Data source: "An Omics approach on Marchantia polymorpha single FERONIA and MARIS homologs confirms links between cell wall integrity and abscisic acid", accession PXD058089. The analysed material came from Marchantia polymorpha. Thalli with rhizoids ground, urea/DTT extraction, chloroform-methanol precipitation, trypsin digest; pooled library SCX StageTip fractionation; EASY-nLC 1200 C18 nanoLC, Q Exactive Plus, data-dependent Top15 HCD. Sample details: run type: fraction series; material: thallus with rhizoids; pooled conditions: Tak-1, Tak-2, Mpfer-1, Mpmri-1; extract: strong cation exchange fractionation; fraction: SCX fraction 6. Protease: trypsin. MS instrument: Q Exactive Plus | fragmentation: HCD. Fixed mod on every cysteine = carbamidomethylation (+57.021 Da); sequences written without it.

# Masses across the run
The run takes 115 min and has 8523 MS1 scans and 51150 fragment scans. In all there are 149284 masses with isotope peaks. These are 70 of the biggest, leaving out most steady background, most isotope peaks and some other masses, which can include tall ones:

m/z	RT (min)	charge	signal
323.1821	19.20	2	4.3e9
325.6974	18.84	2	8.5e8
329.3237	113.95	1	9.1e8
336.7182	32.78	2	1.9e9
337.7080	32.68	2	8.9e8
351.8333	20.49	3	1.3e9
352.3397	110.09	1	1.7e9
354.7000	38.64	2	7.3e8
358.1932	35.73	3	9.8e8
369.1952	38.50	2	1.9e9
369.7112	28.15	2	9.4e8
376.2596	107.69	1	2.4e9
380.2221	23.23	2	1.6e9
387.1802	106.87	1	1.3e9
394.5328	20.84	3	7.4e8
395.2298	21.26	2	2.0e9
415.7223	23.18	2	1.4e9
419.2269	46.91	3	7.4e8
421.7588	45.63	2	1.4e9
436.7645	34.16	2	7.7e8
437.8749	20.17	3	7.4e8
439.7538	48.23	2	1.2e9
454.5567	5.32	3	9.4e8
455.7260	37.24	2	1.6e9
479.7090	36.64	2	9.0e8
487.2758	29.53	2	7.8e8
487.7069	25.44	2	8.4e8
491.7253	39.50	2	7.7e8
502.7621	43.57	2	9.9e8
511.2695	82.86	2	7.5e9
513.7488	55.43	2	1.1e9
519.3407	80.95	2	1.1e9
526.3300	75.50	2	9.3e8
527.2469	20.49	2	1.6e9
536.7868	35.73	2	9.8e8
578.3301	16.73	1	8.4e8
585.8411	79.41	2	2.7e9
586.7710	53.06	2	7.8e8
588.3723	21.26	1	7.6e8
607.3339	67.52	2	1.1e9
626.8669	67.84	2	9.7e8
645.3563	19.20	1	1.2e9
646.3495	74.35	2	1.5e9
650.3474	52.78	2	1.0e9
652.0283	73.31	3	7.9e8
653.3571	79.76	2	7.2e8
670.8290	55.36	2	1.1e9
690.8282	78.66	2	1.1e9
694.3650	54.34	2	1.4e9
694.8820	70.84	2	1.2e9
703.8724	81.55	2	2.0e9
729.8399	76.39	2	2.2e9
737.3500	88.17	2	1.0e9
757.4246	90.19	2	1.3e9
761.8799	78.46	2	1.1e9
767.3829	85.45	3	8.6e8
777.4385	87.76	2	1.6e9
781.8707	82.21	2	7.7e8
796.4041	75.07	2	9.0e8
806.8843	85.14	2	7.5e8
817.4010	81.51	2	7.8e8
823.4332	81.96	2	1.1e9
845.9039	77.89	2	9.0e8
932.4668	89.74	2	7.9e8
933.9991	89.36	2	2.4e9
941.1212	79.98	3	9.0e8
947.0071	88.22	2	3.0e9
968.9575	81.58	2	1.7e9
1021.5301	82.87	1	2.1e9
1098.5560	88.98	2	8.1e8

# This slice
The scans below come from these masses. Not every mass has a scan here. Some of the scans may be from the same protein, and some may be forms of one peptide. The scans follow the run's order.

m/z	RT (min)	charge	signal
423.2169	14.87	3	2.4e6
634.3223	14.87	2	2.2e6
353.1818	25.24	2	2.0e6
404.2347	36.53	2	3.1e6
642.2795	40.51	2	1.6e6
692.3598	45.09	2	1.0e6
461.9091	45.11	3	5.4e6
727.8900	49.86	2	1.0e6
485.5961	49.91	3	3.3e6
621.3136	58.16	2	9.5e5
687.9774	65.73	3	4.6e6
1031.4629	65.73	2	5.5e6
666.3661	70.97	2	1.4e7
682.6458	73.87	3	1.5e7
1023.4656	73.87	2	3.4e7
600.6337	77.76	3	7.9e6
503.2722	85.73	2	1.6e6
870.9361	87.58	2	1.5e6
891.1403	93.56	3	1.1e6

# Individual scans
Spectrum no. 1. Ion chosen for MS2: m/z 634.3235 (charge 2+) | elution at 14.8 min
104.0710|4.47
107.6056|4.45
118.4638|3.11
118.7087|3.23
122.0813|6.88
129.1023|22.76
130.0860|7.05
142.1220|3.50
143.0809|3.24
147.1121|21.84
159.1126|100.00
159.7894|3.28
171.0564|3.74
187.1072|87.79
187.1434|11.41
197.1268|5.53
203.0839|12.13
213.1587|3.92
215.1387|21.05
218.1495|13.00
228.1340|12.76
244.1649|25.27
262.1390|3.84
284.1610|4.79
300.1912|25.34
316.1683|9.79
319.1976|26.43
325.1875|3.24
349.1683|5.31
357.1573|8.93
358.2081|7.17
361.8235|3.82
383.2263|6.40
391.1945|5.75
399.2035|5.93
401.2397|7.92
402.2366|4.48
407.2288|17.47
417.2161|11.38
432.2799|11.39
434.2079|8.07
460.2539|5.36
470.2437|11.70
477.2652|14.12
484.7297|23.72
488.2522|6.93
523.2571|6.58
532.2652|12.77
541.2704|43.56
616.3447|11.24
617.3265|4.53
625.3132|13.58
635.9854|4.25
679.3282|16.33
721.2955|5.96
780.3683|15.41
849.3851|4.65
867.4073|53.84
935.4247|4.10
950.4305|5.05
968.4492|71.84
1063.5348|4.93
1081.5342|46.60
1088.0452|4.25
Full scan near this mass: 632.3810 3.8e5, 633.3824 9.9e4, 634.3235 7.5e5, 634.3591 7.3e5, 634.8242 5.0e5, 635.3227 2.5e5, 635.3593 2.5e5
Fragment assignments:
ion	m/z
y1 +K	147.1121
y2 +D	262.1390
y3 +S	349.1683
y4 +K	477.2652
y6 +SD	679.3282
y7 +T	780.3683
y8 +S	867.4073
y8²⁺	434.2079
y9 +T	968.4492
y9²⁺	484.7297
y10 +L	1081.5342
y10²⁺	541.2704
b2 +SV	187.1072
b3 +L	300.1912
b4 +T	401.2397
y1-H2O	129.1023
y1-NH3	130.0860
y8-H2O	849.3851
y9-H2O	950.4305
y10-H2O	1063.5348
y10-H2O²⁺	532.2652
b4-H2O	383.2263
a2	159.1126
parent-H2O²⁺	625.3132
int(LT-CO)	187.1434
int(LT-H2O)	197.1268
int(VL)	213.1587
int(LT)	215.1387
Call: SVLTSTSDKSDK
Conf.: confident, 99%

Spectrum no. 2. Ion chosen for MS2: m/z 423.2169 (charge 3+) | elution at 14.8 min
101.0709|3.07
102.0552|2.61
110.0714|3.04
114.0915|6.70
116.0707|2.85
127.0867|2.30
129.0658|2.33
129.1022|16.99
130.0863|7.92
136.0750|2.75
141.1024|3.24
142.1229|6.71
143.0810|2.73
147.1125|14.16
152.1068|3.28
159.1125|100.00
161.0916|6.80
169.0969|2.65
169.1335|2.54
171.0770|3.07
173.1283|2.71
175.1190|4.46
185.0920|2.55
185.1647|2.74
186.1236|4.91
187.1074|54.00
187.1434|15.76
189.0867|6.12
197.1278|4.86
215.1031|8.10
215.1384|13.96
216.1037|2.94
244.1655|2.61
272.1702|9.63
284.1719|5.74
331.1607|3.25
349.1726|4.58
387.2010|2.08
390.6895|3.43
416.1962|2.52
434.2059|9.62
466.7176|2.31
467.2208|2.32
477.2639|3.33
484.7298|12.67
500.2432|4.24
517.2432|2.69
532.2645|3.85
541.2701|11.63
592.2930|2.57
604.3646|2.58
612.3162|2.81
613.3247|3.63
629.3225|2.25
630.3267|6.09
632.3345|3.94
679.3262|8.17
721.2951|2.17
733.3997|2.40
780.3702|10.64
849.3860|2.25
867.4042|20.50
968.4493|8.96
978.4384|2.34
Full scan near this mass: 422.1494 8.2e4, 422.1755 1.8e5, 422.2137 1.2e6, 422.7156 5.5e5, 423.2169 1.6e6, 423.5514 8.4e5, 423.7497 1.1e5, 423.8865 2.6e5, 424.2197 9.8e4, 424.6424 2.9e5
The same neutral mass as scan 1, at another charge and at about the same time. Recurring here: scan 1's y4, y6, y7, y8, y8²⁺, y9, y9²⁺ and y10²⁺.
Fragment assignments:
ion	m/z
y1 +K	147.1125
y3 +SD	349.1726
y4 +K	477.2639
y5 +D	592.2930
y6 +S	679.3262
y7 +T	780.3702
y7²⁺	390.6895
y8 +S	867.4042
y8²⁺	434.2059
y9 +T	968.4493
y9²⁺	484.7298
y10²⁺ +L	541.2701
b2 +SV	187.1074
y1-H2O	129.1022
y1-NH3	130.0863
y3-H2O	331.1607
y8-H2O	849.3860
y10-H2O²⁺	532.2645
b2-H2O	169.0969
a2	159.1125
int(TS-CO)	161.0916
int(TS-H2O)	171.0770
int(LT-CO)	187.1434
int(TS)	189.0867
int(LT-H2O)	197.1278
int(LT)	215.1384
Call: SVLTSTSDKSDK
Conf.: confident, 99%

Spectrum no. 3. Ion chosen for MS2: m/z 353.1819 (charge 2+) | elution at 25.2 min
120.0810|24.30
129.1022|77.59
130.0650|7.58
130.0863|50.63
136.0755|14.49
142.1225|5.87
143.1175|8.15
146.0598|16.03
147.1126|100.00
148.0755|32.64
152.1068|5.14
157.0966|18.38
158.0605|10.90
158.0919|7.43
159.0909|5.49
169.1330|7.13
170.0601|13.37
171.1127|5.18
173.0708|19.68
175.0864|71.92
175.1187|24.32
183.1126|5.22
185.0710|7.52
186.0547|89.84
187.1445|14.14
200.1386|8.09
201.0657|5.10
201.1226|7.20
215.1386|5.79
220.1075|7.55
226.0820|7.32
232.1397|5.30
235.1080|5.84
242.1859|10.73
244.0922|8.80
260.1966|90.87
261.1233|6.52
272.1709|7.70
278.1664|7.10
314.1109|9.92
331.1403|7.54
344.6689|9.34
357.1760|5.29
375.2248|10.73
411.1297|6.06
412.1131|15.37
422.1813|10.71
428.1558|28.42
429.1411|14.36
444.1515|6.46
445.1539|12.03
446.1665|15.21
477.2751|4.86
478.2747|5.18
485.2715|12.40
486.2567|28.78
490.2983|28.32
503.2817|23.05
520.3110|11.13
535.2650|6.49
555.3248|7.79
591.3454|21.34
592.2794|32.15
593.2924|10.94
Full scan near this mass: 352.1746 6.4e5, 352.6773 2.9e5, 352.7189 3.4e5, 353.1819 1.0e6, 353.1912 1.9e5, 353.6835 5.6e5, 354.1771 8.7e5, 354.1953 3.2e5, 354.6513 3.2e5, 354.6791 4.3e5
Fragment assignments:
ion	m/z
y1 +K	147.1126
y2 +I	260.1966
y3 +D	375.2248
y5 +AG	503.2817
b4	331.1403
b5 +D	446.1665
y1-H2O	129.1022
y1-NH3	130.0863
y2-H2O	242.1859
y5-H2O	485.2715
y5-NH3	486.2567
b2-H2O	185.0710
b5-H2O	428.1558
parent-NH3²⁺	344.6689
int(AGD)	244.0922
int(AGDI)	357.1760
Call: AMAGDIK
Conf.: tentative, 55%
Close rivals: something unlisted - tentative, 45%

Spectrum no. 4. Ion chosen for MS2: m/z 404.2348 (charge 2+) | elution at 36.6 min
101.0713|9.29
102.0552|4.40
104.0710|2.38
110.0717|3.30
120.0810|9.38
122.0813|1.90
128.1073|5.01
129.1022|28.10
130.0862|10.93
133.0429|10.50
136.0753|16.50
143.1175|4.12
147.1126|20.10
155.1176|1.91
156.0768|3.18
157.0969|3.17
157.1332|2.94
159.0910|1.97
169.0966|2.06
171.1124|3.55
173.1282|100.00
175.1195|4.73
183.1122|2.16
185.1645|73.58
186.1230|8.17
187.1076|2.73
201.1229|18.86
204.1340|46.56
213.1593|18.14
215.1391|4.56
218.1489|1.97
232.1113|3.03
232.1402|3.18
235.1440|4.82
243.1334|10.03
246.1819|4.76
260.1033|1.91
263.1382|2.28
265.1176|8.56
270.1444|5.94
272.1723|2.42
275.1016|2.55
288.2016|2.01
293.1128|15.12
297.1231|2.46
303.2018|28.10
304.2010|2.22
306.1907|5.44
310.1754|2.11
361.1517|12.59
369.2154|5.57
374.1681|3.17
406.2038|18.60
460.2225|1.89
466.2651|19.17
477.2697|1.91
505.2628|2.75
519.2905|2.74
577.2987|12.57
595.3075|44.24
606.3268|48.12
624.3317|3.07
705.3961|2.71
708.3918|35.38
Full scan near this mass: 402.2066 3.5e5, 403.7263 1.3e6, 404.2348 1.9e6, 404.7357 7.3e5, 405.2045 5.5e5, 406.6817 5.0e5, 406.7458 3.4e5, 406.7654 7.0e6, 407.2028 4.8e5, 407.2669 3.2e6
Fragment assignments:
ion	m/z
y1 +K	147.1126
y2 +G	204.1340
y3 +V	303.2018
y4 +Y	466.2651
y5 +E	595.3075
y6 +L	708.3918
b2 +VL	213.1593
b4 +EY	505.2628
y1-H2O	129.1022
y1-NH3	130.0862
y2-H2O	186.1230
y2-NH3	187.1076
y5-H2O	577.2987
a2	185.1645
a4	477.2697
int(VG)	157.0969
int(LE-CO)	215.1391
int(YV-CO)	235.1440
int(LE)	243.1334
int(YV)	263.1382
int(EY-CO)	265.1176
int(EY-H2O)	275.1016
int(EY)	293.1128
immonium E	102.0552
immonium Y	136.0753
Call: VLEYVGK
Conf.: confident, 99%

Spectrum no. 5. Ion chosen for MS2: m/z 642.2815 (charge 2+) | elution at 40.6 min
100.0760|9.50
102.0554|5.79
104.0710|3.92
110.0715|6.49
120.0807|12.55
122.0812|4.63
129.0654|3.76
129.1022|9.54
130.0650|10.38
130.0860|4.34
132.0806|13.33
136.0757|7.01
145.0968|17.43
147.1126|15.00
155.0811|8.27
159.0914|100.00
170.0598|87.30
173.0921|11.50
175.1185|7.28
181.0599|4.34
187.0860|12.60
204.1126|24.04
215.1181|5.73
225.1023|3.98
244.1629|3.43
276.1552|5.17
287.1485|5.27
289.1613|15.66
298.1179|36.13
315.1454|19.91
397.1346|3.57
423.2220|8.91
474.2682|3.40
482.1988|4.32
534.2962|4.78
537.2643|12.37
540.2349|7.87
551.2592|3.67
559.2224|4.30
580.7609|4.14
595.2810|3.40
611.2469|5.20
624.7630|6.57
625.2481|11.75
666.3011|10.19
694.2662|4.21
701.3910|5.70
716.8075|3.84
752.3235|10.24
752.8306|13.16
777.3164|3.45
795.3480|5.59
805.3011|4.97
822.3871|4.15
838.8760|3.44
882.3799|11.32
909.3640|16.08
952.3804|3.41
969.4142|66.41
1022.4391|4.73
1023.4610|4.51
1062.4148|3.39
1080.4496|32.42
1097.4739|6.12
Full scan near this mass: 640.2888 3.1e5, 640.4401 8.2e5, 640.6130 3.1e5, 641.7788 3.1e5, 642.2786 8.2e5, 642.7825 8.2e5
Fragment assignments:
ion	m/z
y1 +K	147.1126
y2 +E	276.1552
y3 +F	423.2220
y4 +N	537.2643
y5 +E	666.3011
y6 +E	795.3480
y7 +S	882.3799
y8 +S	969.4142
y9 +Q	1097.4739
b2 +WQ	315.1454
y1-H2O	129.1022
y1-NH3	130.0860
y8-NH3	952.3804
y9-NH3	1080.4496
y9-H2O²⁺	540.2349
b2-NH3	298.1179
a2	287.1485
immonium E	102.0554
immonium F	120.0807
immonium W	159.0914
Call: WQSSEENFEK
Conf.: confident, 99%

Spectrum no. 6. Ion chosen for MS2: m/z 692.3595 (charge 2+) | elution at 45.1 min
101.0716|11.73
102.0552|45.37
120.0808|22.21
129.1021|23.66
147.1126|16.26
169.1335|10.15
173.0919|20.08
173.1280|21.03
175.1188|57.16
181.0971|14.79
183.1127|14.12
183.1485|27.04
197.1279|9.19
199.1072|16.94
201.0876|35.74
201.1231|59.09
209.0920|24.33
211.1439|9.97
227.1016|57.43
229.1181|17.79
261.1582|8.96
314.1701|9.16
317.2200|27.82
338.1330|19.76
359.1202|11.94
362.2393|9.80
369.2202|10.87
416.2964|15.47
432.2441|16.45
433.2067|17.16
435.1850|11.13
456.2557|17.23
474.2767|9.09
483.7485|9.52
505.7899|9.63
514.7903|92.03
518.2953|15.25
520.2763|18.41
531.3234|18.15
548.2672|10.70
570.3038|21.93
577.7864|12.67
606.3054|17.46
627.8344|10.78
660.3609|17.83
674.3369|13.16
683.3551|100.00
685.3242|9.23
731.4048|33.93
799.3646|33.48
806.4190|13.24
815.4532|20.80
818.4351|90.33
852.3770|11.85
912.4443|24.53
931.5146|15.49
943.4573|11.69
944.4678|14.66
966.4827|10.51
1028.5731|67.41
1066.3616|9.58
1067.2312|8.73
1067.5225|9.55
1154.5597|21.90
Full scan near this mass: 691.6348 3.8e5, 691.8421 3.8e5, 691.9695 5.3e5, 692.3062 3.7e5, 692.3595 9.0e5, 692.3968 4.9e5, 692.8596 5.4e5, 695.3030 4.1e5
Fragment assignments:
ion	m/z
y1 +R	175.1188
y3 +IK	416.2964
y4 +D	531.3234
y5 +E	660.3609
y6 +A	731.4048
y7 +S	818.4351
y8 +L	931.5146
y9 +P	1028.5731
y9²⁺	514.7903
y11²⁺ +PE	627.8344
b2 +EP	227.1016
y9-H2O²⁺	505.7899
y10-H2O²⁺	570.3038
b2-H2O	209.0920
b3-H2O	338.1330
b4-H2O	435.1850
b5-H2O	548.2672
a1	102.0552
a2	199.1072
parent-H2O²⁺	683.3551
int(AE-CO)	173.0919
int(LS-CO)	173.1280
int(LS-H2O)	183.1127
int(PL-CO)	183.1485
int(AE)	201.0876
int(LS)	201.1231
int(PL)	211.1439
int(DI)	229.1181
Call: EPEPLSAEDIKR
Conf.: confident, 99%

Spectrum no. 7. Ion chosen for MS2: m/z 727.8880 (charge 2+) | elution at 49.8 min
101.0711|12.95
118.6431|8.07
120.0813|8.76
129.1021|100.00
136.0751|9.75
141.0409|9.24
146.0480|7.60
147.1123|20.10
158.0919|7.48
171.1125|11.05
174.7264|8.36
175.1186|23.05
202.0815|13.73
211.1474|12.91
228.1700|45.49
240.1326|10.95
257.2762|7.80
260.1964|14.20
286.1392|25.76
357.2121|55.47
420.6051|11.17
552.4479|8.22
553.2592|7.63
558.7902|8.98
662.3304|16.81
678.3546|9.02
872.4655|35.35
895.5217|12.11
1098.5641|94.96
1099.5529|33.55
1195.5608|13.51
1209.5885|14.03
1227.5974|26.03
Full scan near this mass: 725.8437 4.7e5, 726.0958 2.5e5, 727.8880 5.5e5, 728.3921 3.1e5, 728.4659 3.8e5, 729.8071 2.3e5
Fragment assignments:
ion	m/z
y1 +K	147.1123
y2 +I	260.1964
y6	662.3304
y8 +PL	872.4655
y10 +PE	1098.5641
y11 +E	1227.5974
y12²⁺ +K	678.3546
b2 +VK	228.1700
b3 +E	357.2121
y1-H2O	129.1021
y11-H2O	1209.5885
Call: VKEPEPLSAEDIK
Conf.: confident, 99%

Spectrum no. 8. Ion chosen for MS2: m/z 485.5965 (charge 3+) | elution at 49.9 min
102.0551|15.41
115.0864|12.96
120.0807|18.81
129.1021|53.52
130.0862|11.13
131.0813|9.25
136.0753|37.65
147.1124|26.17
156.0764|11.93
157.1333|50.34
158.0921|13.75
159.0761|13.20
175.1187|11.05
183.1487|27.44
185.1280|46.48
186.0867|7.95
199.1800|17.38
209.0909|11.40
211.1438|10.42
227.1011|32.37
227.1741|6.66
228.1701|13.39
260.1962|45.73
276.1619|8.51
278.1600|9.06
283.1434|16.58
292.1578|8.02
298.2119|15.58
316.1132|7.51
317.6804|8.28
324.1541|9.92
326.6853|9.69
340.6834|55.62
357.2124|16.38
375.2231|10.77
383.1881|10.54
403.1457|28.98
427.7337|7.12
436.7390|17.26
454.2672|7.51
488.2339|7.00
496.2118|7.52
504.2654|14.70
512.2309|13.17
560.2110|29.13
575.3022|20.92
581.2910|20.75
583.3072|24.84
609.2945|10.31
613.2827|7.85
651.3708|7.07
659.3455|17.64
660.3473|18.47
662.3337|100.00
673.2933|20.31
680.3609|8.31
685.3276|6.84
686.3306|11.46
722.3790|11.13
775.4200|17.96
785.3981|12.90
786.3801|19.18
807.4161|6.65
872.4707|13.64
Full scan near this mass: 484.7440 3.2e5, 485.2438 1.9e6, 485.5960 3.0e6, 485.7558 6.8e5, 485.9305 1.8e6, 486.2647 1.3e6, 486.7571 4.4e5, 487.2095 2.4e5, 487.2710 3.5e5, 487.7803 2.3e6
Same neutral mass as scan 7, in a different charge state and at about the same time. Recurring here: scan 7's b2, b3, y1, y2, y6 and y8.
Fragment assignments:
ion	m/z
y1 +K	147.1124
y2 +I	260.1962
y3 +D	375.2231
y4 +E	504.2654
y5 +A	575.3022
y6 +S	662.3337
y7 +L	775.4200
y8 +P	872.4707
y8²⁺	436.7390
b2 +VK	228.1701
b3 +E	357.2124
b4 +P	454.2672
b5 +E	583.3072
b5²⁺	292.1578
b6 +P	680.3609
b6²⁺	340.6834
y1-H2O	129.1021
y1-NH3	130.0862
y8-H2O²⁺	427.7337
b2-NH3	211.1438
int(AED)	316.1132
int(PEP)	324.1541
int(SAED)	403.1457
int(PLSAED)	613.2827
immonium E	102.0551
Call: VKEPEPLSAEDIK
Conf.: confident, 99%

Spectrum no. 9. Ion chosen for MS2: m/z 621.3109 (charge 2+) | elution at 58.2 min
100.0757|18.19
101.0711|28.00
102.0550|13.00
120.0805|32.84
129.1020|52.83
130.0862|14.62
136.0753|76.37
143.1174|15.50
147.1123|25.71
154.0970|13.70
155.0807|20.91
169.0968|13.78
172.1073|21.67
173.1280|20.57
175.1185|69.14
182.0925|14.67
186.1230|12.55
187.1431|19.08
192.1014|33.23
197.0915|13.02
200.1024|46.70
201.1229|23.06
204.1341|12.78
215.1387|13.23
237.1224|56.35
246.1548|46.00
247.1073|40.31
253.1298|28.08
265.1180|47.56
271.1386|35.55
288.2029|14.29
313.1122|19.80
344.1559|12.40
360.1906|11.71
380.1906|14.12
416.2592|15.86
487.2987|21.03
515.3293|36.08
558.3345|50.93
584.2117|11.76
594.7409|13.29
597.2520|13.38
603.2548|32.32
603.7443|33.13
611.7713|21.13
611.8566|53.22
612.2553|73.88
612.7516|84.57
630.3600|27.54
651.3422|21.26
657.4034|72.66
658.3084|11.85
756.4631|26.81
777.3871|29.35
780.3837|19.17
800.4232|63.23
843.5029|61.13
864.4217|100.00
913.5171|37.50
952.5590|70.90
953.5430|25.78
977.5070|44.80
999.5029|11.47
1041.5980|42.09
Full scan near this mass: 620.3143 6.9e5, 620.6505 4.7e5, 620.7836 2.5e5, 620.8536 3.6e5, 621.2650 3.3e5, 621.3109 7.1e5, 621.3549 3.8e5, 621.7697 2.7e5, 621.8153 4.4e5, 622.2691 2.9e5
Fragment assignments:
ion	m/z
y1 +R	175.1185
y2 +L	288.2029
y5 +GAV	515.3293
y6 +D	630.3600
y7 +M(+15.99)	777.3871
y8 +S	864.4217
y9 +I	977.5070
b2 +YT	265.1180
y7-H2O²⁺	380.1906
y8-CH4SO	800.4232
b2-H2O	247.1073
b3-H2O	360.1906
a2	237.1224
immonium Y	136.0753
Call: YTISM(+15.99)DGAVLR
Conf.: confident, 99%

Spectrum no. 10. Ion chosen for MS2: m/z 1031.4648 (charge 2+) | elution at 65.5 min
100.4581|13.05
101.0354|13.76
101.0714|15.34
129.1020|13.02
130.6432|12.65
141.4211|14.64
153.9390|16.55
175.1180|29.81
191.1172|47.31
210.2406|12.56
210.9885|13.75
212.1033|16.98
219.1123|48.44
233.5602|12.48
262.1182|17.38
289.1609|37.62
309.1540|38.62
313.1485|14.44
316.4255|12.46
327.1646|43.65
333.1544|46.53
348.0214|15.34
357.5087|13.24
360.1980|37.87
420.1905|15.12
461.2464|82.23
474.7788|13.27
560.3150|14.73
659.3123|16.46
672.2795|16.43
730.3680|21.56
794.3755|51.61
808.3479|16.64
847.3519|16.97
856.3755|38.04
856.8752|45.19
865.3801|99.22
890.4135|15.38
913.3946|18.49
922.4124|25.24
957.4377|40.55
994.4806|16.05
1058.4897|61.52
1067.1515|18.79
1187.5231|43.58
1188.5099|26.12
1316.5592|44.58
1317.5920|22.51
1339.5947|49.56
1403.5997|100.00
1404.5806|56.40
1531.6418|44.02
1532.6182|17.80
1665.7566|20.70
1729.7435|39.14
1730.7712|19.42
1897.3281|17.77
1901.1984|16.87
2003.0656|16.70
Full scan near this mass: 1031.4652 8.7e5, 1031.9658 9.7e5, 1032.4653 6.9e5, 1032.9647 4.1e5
Fragment assignments:
ion	m/z
y1 +R	175.1180
y2 +N	289.1609
y3 +A	360.1980
y4 +T	461.2464
y5 +V	560.3150
y7 +SM(+15.99)	794.3755
y8 +Y	957.4377
y9 +T	1058.4897
y10 +E	1187.5231
y11 +E	1316.5592
y12 +S	1403.5997
y13 +Q	1531.6418
y15 +PT	1729.7435
y15²⁺	865.3801
y16²⁺ +N	922.4124
b2 +AF	219.1123
b3 +N	333.1544
b6 +PTQ	659.3123
y14-NH3²⁺	808.3479
y15-CH4SO	1665.7566
y15-H2O²⁺	856.3755
y15-NH3²⁺	856.8752
y16-H2O²⁺	913.3946
a2	191.1172
int(NP)	212.1033
int(FN)	262.1182
int(PTQ-H2O)	309.1540
int(NPT)	313.1485
int(PTQ)	327.1646
int(PTQSEE)	672.2795
immonium Q	101.0714
Call: AFNPTQSEETYSM(+15.99)VTANR
Conf.: confident, 99%

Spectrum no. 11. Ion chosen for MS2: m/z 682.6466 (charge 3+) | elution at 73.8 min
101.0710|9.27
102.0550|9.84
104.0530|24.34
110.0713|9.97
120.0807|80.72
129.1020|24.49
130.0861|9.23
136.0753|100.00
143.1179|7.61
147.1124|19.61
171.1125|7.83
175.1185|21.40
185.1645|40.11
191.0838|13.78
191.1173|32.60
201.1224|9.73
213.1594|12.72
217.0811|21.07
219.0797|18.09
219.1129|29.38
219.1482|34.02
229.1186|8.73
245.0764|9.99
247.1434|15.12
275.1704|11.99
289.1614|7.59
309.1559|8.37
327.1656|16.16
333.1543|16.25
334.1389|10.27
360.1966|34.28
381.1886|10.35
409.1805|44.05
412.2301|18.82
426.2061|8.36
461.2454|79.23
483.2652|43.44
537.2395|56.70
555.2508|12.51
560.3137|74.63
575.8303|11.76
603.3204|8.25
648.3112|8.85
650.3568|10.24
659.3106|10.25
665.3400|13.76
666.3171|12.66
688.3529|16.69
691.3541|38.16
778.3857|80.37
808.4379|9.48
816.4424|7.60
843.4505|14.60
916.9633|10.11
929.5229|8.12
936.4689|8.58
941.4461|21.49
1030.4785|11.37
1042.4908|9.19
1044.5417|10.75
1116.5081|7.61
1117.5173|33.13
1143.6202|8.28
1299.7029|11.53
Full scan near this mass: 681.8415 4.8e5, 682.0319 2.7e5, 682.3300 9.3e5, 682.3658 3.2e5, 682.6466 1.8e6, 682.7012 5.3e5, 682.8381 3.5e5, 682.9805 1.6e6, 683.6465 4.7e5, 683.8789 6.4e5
Against scan 10, this peptide measures about 16.00 Da lighter. Recurring here: that scan's b2, b3, b6, y1, y2, y3, y4 and y5. Moved by the same mass: that scan's y7 to 778.3857, y8 to 941.4461, y9 to 1042.4908.
Fragment assignments:
ion	m/z
y1 +R	175.1185
y2 +N	289.1614
y3 +A	360.1966
y4 +T	461.2454
y5 +V	560.3137
y6 +M	691.3541
y7 +S	778.3857
y8 +Y	941.4461
y9 +T	1042.4908
b2 +AF	219.1129
b3 +N	333.1543
b6 +PTQ	659.3106
a2	191.1173
int(SM-CO)	191.0838
int(VT)	201.1224
int(SE)	217.0811
int(SM)	219.0797
int(PTQ-H2O)	309.1559
int(PTQ)	327.1656
immonium Q	101.0710
immonium E	102.0550
immonium M	104.0530
immonium F	120.0807
immonium Y	136.0753
Call: AFNPTQSEETYSMVTANR
Conf.: confident, 99%

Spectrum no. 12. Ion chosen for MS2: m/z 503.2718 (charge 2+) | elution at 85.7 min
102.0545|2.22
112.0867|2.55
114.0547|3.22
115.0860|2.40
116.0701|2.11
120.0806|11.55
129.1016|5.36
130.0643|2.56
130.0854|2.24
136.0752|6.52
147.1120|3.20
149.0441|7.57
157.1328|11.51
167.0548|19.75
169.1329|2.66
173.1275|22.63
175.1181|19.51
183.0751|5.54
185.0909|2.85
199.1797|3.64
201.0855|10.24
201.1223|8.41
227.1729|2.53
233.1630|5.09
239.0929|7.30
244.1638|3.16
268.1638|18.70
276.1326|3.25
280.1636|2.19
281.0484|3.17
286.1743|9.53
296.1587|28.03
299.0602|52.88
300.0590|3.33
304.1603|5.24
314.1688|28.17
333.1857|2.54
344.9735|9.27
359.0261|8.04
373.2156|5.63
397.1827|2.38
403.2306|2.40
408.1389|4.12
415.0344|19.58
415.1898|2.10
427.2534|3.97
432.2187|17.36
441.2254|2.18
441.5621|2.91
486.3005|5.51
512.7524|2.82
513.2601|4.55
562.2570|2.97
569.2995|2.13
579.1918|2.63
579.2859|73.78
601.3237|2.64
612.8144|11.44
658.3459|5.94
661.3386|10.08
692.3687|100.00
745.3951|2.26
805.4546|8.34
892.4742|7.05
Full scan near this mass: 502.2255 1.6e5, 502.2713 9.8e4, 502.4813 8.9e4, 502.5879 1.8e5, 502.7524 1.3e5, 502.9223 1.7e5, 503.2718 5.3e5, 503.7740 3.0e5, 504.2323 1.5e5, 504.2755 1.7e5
Fragment assignments:
ion	m/z
y1 +R	175.1181
y2 +E	304.1603
y3 +Q	432.2187
y4 +F	579.2859
y5 +L	692.3687
y6 +I	805.4546
y6²⁺	403.2306
b1 +(+42.01)-A	114.0547
b2 +S	201.0855
b3 +I	314.1688
b4 +L	427.2534
y3-NH3	415.1898
y4-NH3	562.2570
b2-H2O	183.0751
b3-H2O	296.1587
a3	286.1743
int(SI-CO)	173.1275
int(IL-CO)	199.1797
int(SI)	201.1223
int(IL)	227.1729
int(FQ)	276.1326
immonium E	102.0545
immonium R-NH3	112.0867
immonium F	120.0806
Call: (+42.01)-ASILFQER
Conf.: confident, 99%

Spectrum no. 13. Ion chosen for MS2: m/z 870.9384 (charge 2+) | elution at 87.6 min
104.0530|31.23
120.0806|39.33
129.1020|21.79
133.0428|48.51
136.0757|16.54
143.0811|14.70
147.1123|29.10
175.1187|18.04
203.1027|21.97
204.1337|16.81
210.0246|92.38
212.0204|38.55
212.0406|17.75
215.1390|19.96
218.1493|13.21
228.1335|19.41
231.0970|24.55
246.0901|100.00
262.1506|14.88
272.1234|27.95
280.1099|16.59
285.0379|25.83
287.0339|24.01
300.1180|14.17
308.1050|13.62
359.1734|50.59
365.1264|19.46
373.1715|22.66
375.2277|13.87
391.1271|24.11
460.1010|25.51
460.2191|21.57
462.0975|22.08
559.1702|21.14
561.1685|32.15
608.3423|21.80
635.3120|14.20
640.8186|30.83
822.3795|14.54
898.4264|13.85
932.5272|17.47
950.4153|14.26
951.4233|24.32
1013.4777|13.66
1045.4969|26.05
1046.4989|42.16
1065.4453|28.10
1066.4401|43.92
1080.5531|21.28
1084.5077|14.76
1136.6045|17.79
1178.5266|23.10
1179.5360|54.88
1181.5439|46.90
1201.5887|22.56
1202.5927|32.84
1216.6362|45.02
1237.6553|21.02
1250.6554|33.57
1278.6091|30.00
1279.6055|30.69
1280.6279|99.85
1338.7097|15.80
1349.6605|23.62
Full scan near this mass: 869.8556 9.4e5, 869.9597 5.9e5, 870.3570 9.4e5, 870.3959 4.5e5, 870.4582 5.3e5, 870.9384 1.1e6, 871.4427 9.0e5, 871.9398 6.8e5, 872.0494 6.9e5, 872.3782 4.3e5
Fragment assignments:
ion	m/z
y1 +K	147.1123
y10	932.5272
y12 +GF	1136.6045
y13 +T	1237.6553
y14 +T	1338.7097
b2 +AA	143.0811
b3 +E	272.1234
b14	1279.6055
y1-H2O	129.1020
immonium M	104.0530
immonium F	120.0806
Call: AAEMTTGFTAALGGLAMK
Conf.: fairly confident, 90%

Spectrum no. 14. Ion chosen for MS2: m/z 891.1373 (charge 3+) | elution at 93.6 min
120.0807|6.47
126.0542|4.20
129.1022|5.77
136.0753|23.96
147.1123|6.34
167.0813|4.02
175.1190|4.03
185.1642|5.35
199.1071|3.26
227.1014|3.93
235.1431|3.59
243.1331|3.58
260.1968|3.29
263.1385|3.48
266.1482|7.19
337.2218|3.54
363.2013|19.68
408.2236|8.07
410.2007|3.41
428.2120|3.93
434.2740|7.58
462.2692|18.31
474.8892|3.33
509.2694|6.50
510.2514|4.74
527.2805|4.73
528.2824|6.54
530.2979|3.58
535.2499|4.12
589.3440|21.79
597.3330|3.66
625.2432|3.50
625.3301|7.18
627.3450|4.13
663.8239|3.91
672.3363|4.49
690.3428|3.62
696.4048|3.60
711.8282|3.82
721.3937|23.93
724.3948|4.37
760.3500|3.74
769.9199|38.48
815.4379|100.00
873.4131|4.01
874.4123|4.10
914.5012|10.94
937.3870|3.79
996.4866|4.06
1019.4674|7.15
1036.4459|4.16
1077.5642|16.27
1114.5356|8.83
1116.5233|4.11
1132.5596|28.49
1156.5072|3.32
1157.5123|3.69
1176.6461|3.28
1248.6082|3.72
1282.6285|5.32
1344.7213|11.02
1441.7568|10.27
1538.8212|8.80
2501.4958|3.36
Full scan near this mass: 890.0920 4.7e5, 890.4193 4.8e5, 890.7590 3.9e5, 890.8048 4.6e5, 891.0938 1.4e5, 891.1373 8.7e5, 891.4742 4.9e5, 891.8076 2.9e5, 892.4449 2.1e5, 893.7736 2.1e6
Fragment assignments:
ion	m/z
y1 +R	175.1190
y5	589.3440
y7 +PE	815.4379
y7²⁺	408.2236
y8 +V	914.5012
y9 +Y	1077.5642
y10 +V	1176.6461
y12 +PA	1344.7213
y13²⁺ +P	721.3937
y14 +P	1538.8212
y14²⁺	769.9199
b2 +EL	243.1331
b4 +AN	428.2120
b5 +V	527.2805
b6 +Y	690.3428
b10	1019.4674
b11 +L	1132.5596
b4-H2O	410.2007
b5-H2O	509.2694
b5-NH3	510.2514
b6-H2O	672.3363
b7-NH3	760.3500
b9-H2O	873.4131
b11-H2O	1114.5356
int(PE-CO)	199.1071
int(PE)	227.1014
int(VY-CO)	235.1431
int(VY)	263.1385
int(PPA)	266.1482
int(PPPA)	363.2013
int(PPPAV)	462.2692
int(PPAVY)	528.2824
int(PAVYV)	530.2979
int(PPPAVY)	625.3301
int(PPAVYV)	627.3450
immonium F	120.0807
immonium Y	136.0753
b9-H2O+i	874.4123
Call: ELANVYSGGQLPPPAVYVPEPIFGR with an M+1 precursor
Conf.: confident, 99%

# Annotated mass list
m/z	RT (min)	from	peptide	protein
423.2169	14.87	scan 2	SVLTSTSDKSDK	DUF7798 domain-containing protein (A0A176WKM9)
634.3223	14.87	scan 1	SVLTSTSDKSDK	DUF7798 domain-containing protein (A0A176WKM9)
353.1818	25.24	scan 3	AMAGDIK (uncertain)	DUF7798 domain-containing protein (A0A176WKM9), if the peptide is right
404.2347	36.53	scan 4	VLEYVGK	DUF7798 domain-containing protein (A0A176WKM9)
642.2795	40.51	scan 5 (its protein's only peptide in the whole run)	WQSSEENFEK	Uncharacterized protein (A0A176VJ60) (rests on one peptide)
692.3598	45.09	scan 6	EPEPLSAEDIKR	DUF7798 domain-containing protein (A0A176WKM9)
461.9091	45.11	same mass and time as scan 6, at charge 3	EPEPLSAEDIKR	DUF7798 domain-containing protein (A0A176WKM9)
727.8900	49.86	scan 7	VKEPEPLSAEDIK	DUF7798 domain-containing protein (A0A176WKM9)
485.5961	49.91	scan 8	VKEPEPLSAEDIK	DUF7798 domain-containing protein (A0A176WKM9)
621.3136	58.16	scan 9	YTISM(+15.99)DGAVLR	Riboflavin biosynthesis protein PYRD, chloroplastic (A0A2R6XMA8)
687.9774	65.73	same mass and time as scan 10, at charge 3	AFNPTQSEETYSM(+15.99)VTANR	psbD
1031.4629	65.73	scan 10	AFNPTQSEETYSM(+15.99)VTANR	psbD
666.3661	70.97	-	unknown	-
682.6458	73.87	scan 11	AFNPTQSEETYSMVTANR	psbD
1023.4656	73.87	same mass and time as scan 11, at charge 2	AFNPTQSEETYSMVTANR	psbD
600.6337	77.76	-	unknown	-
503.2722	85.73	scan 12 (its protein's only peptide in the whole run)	(+42.01)-ASILFQER	Uncharacterized protein (A0A2R6W725) (rests on one peptide)
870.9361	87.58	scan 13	AAEMTTGFTAALGGLAMK	DUF7798 domain-containing protein (A0A176WKM9)
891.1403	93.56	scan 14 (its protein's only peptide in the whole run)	ELANVYSGGQLPPPAVYVPEPIFGR with an M+1 precursor	Uncharacterized protein (A0A2R6W725) (rests on one peptide)

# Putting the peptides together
- Scans 1, 2, 4, 6, 7, 8 and 13: 5 peptides of DUF7798 domain-containing protein (AXG93_2651s1210, A0A176WKM9). These scans cover residues 104-117, 210-216, 345-362 and 400-411 of its 528 residues. Scan 3 may belong here too.
- Scans 12 and 14: 2 peptides of Uncharacterized protein (MARPO_0137s0028, A0A2R6W725). These scans cover residues 2-9 and 37-61 of its 91 residues.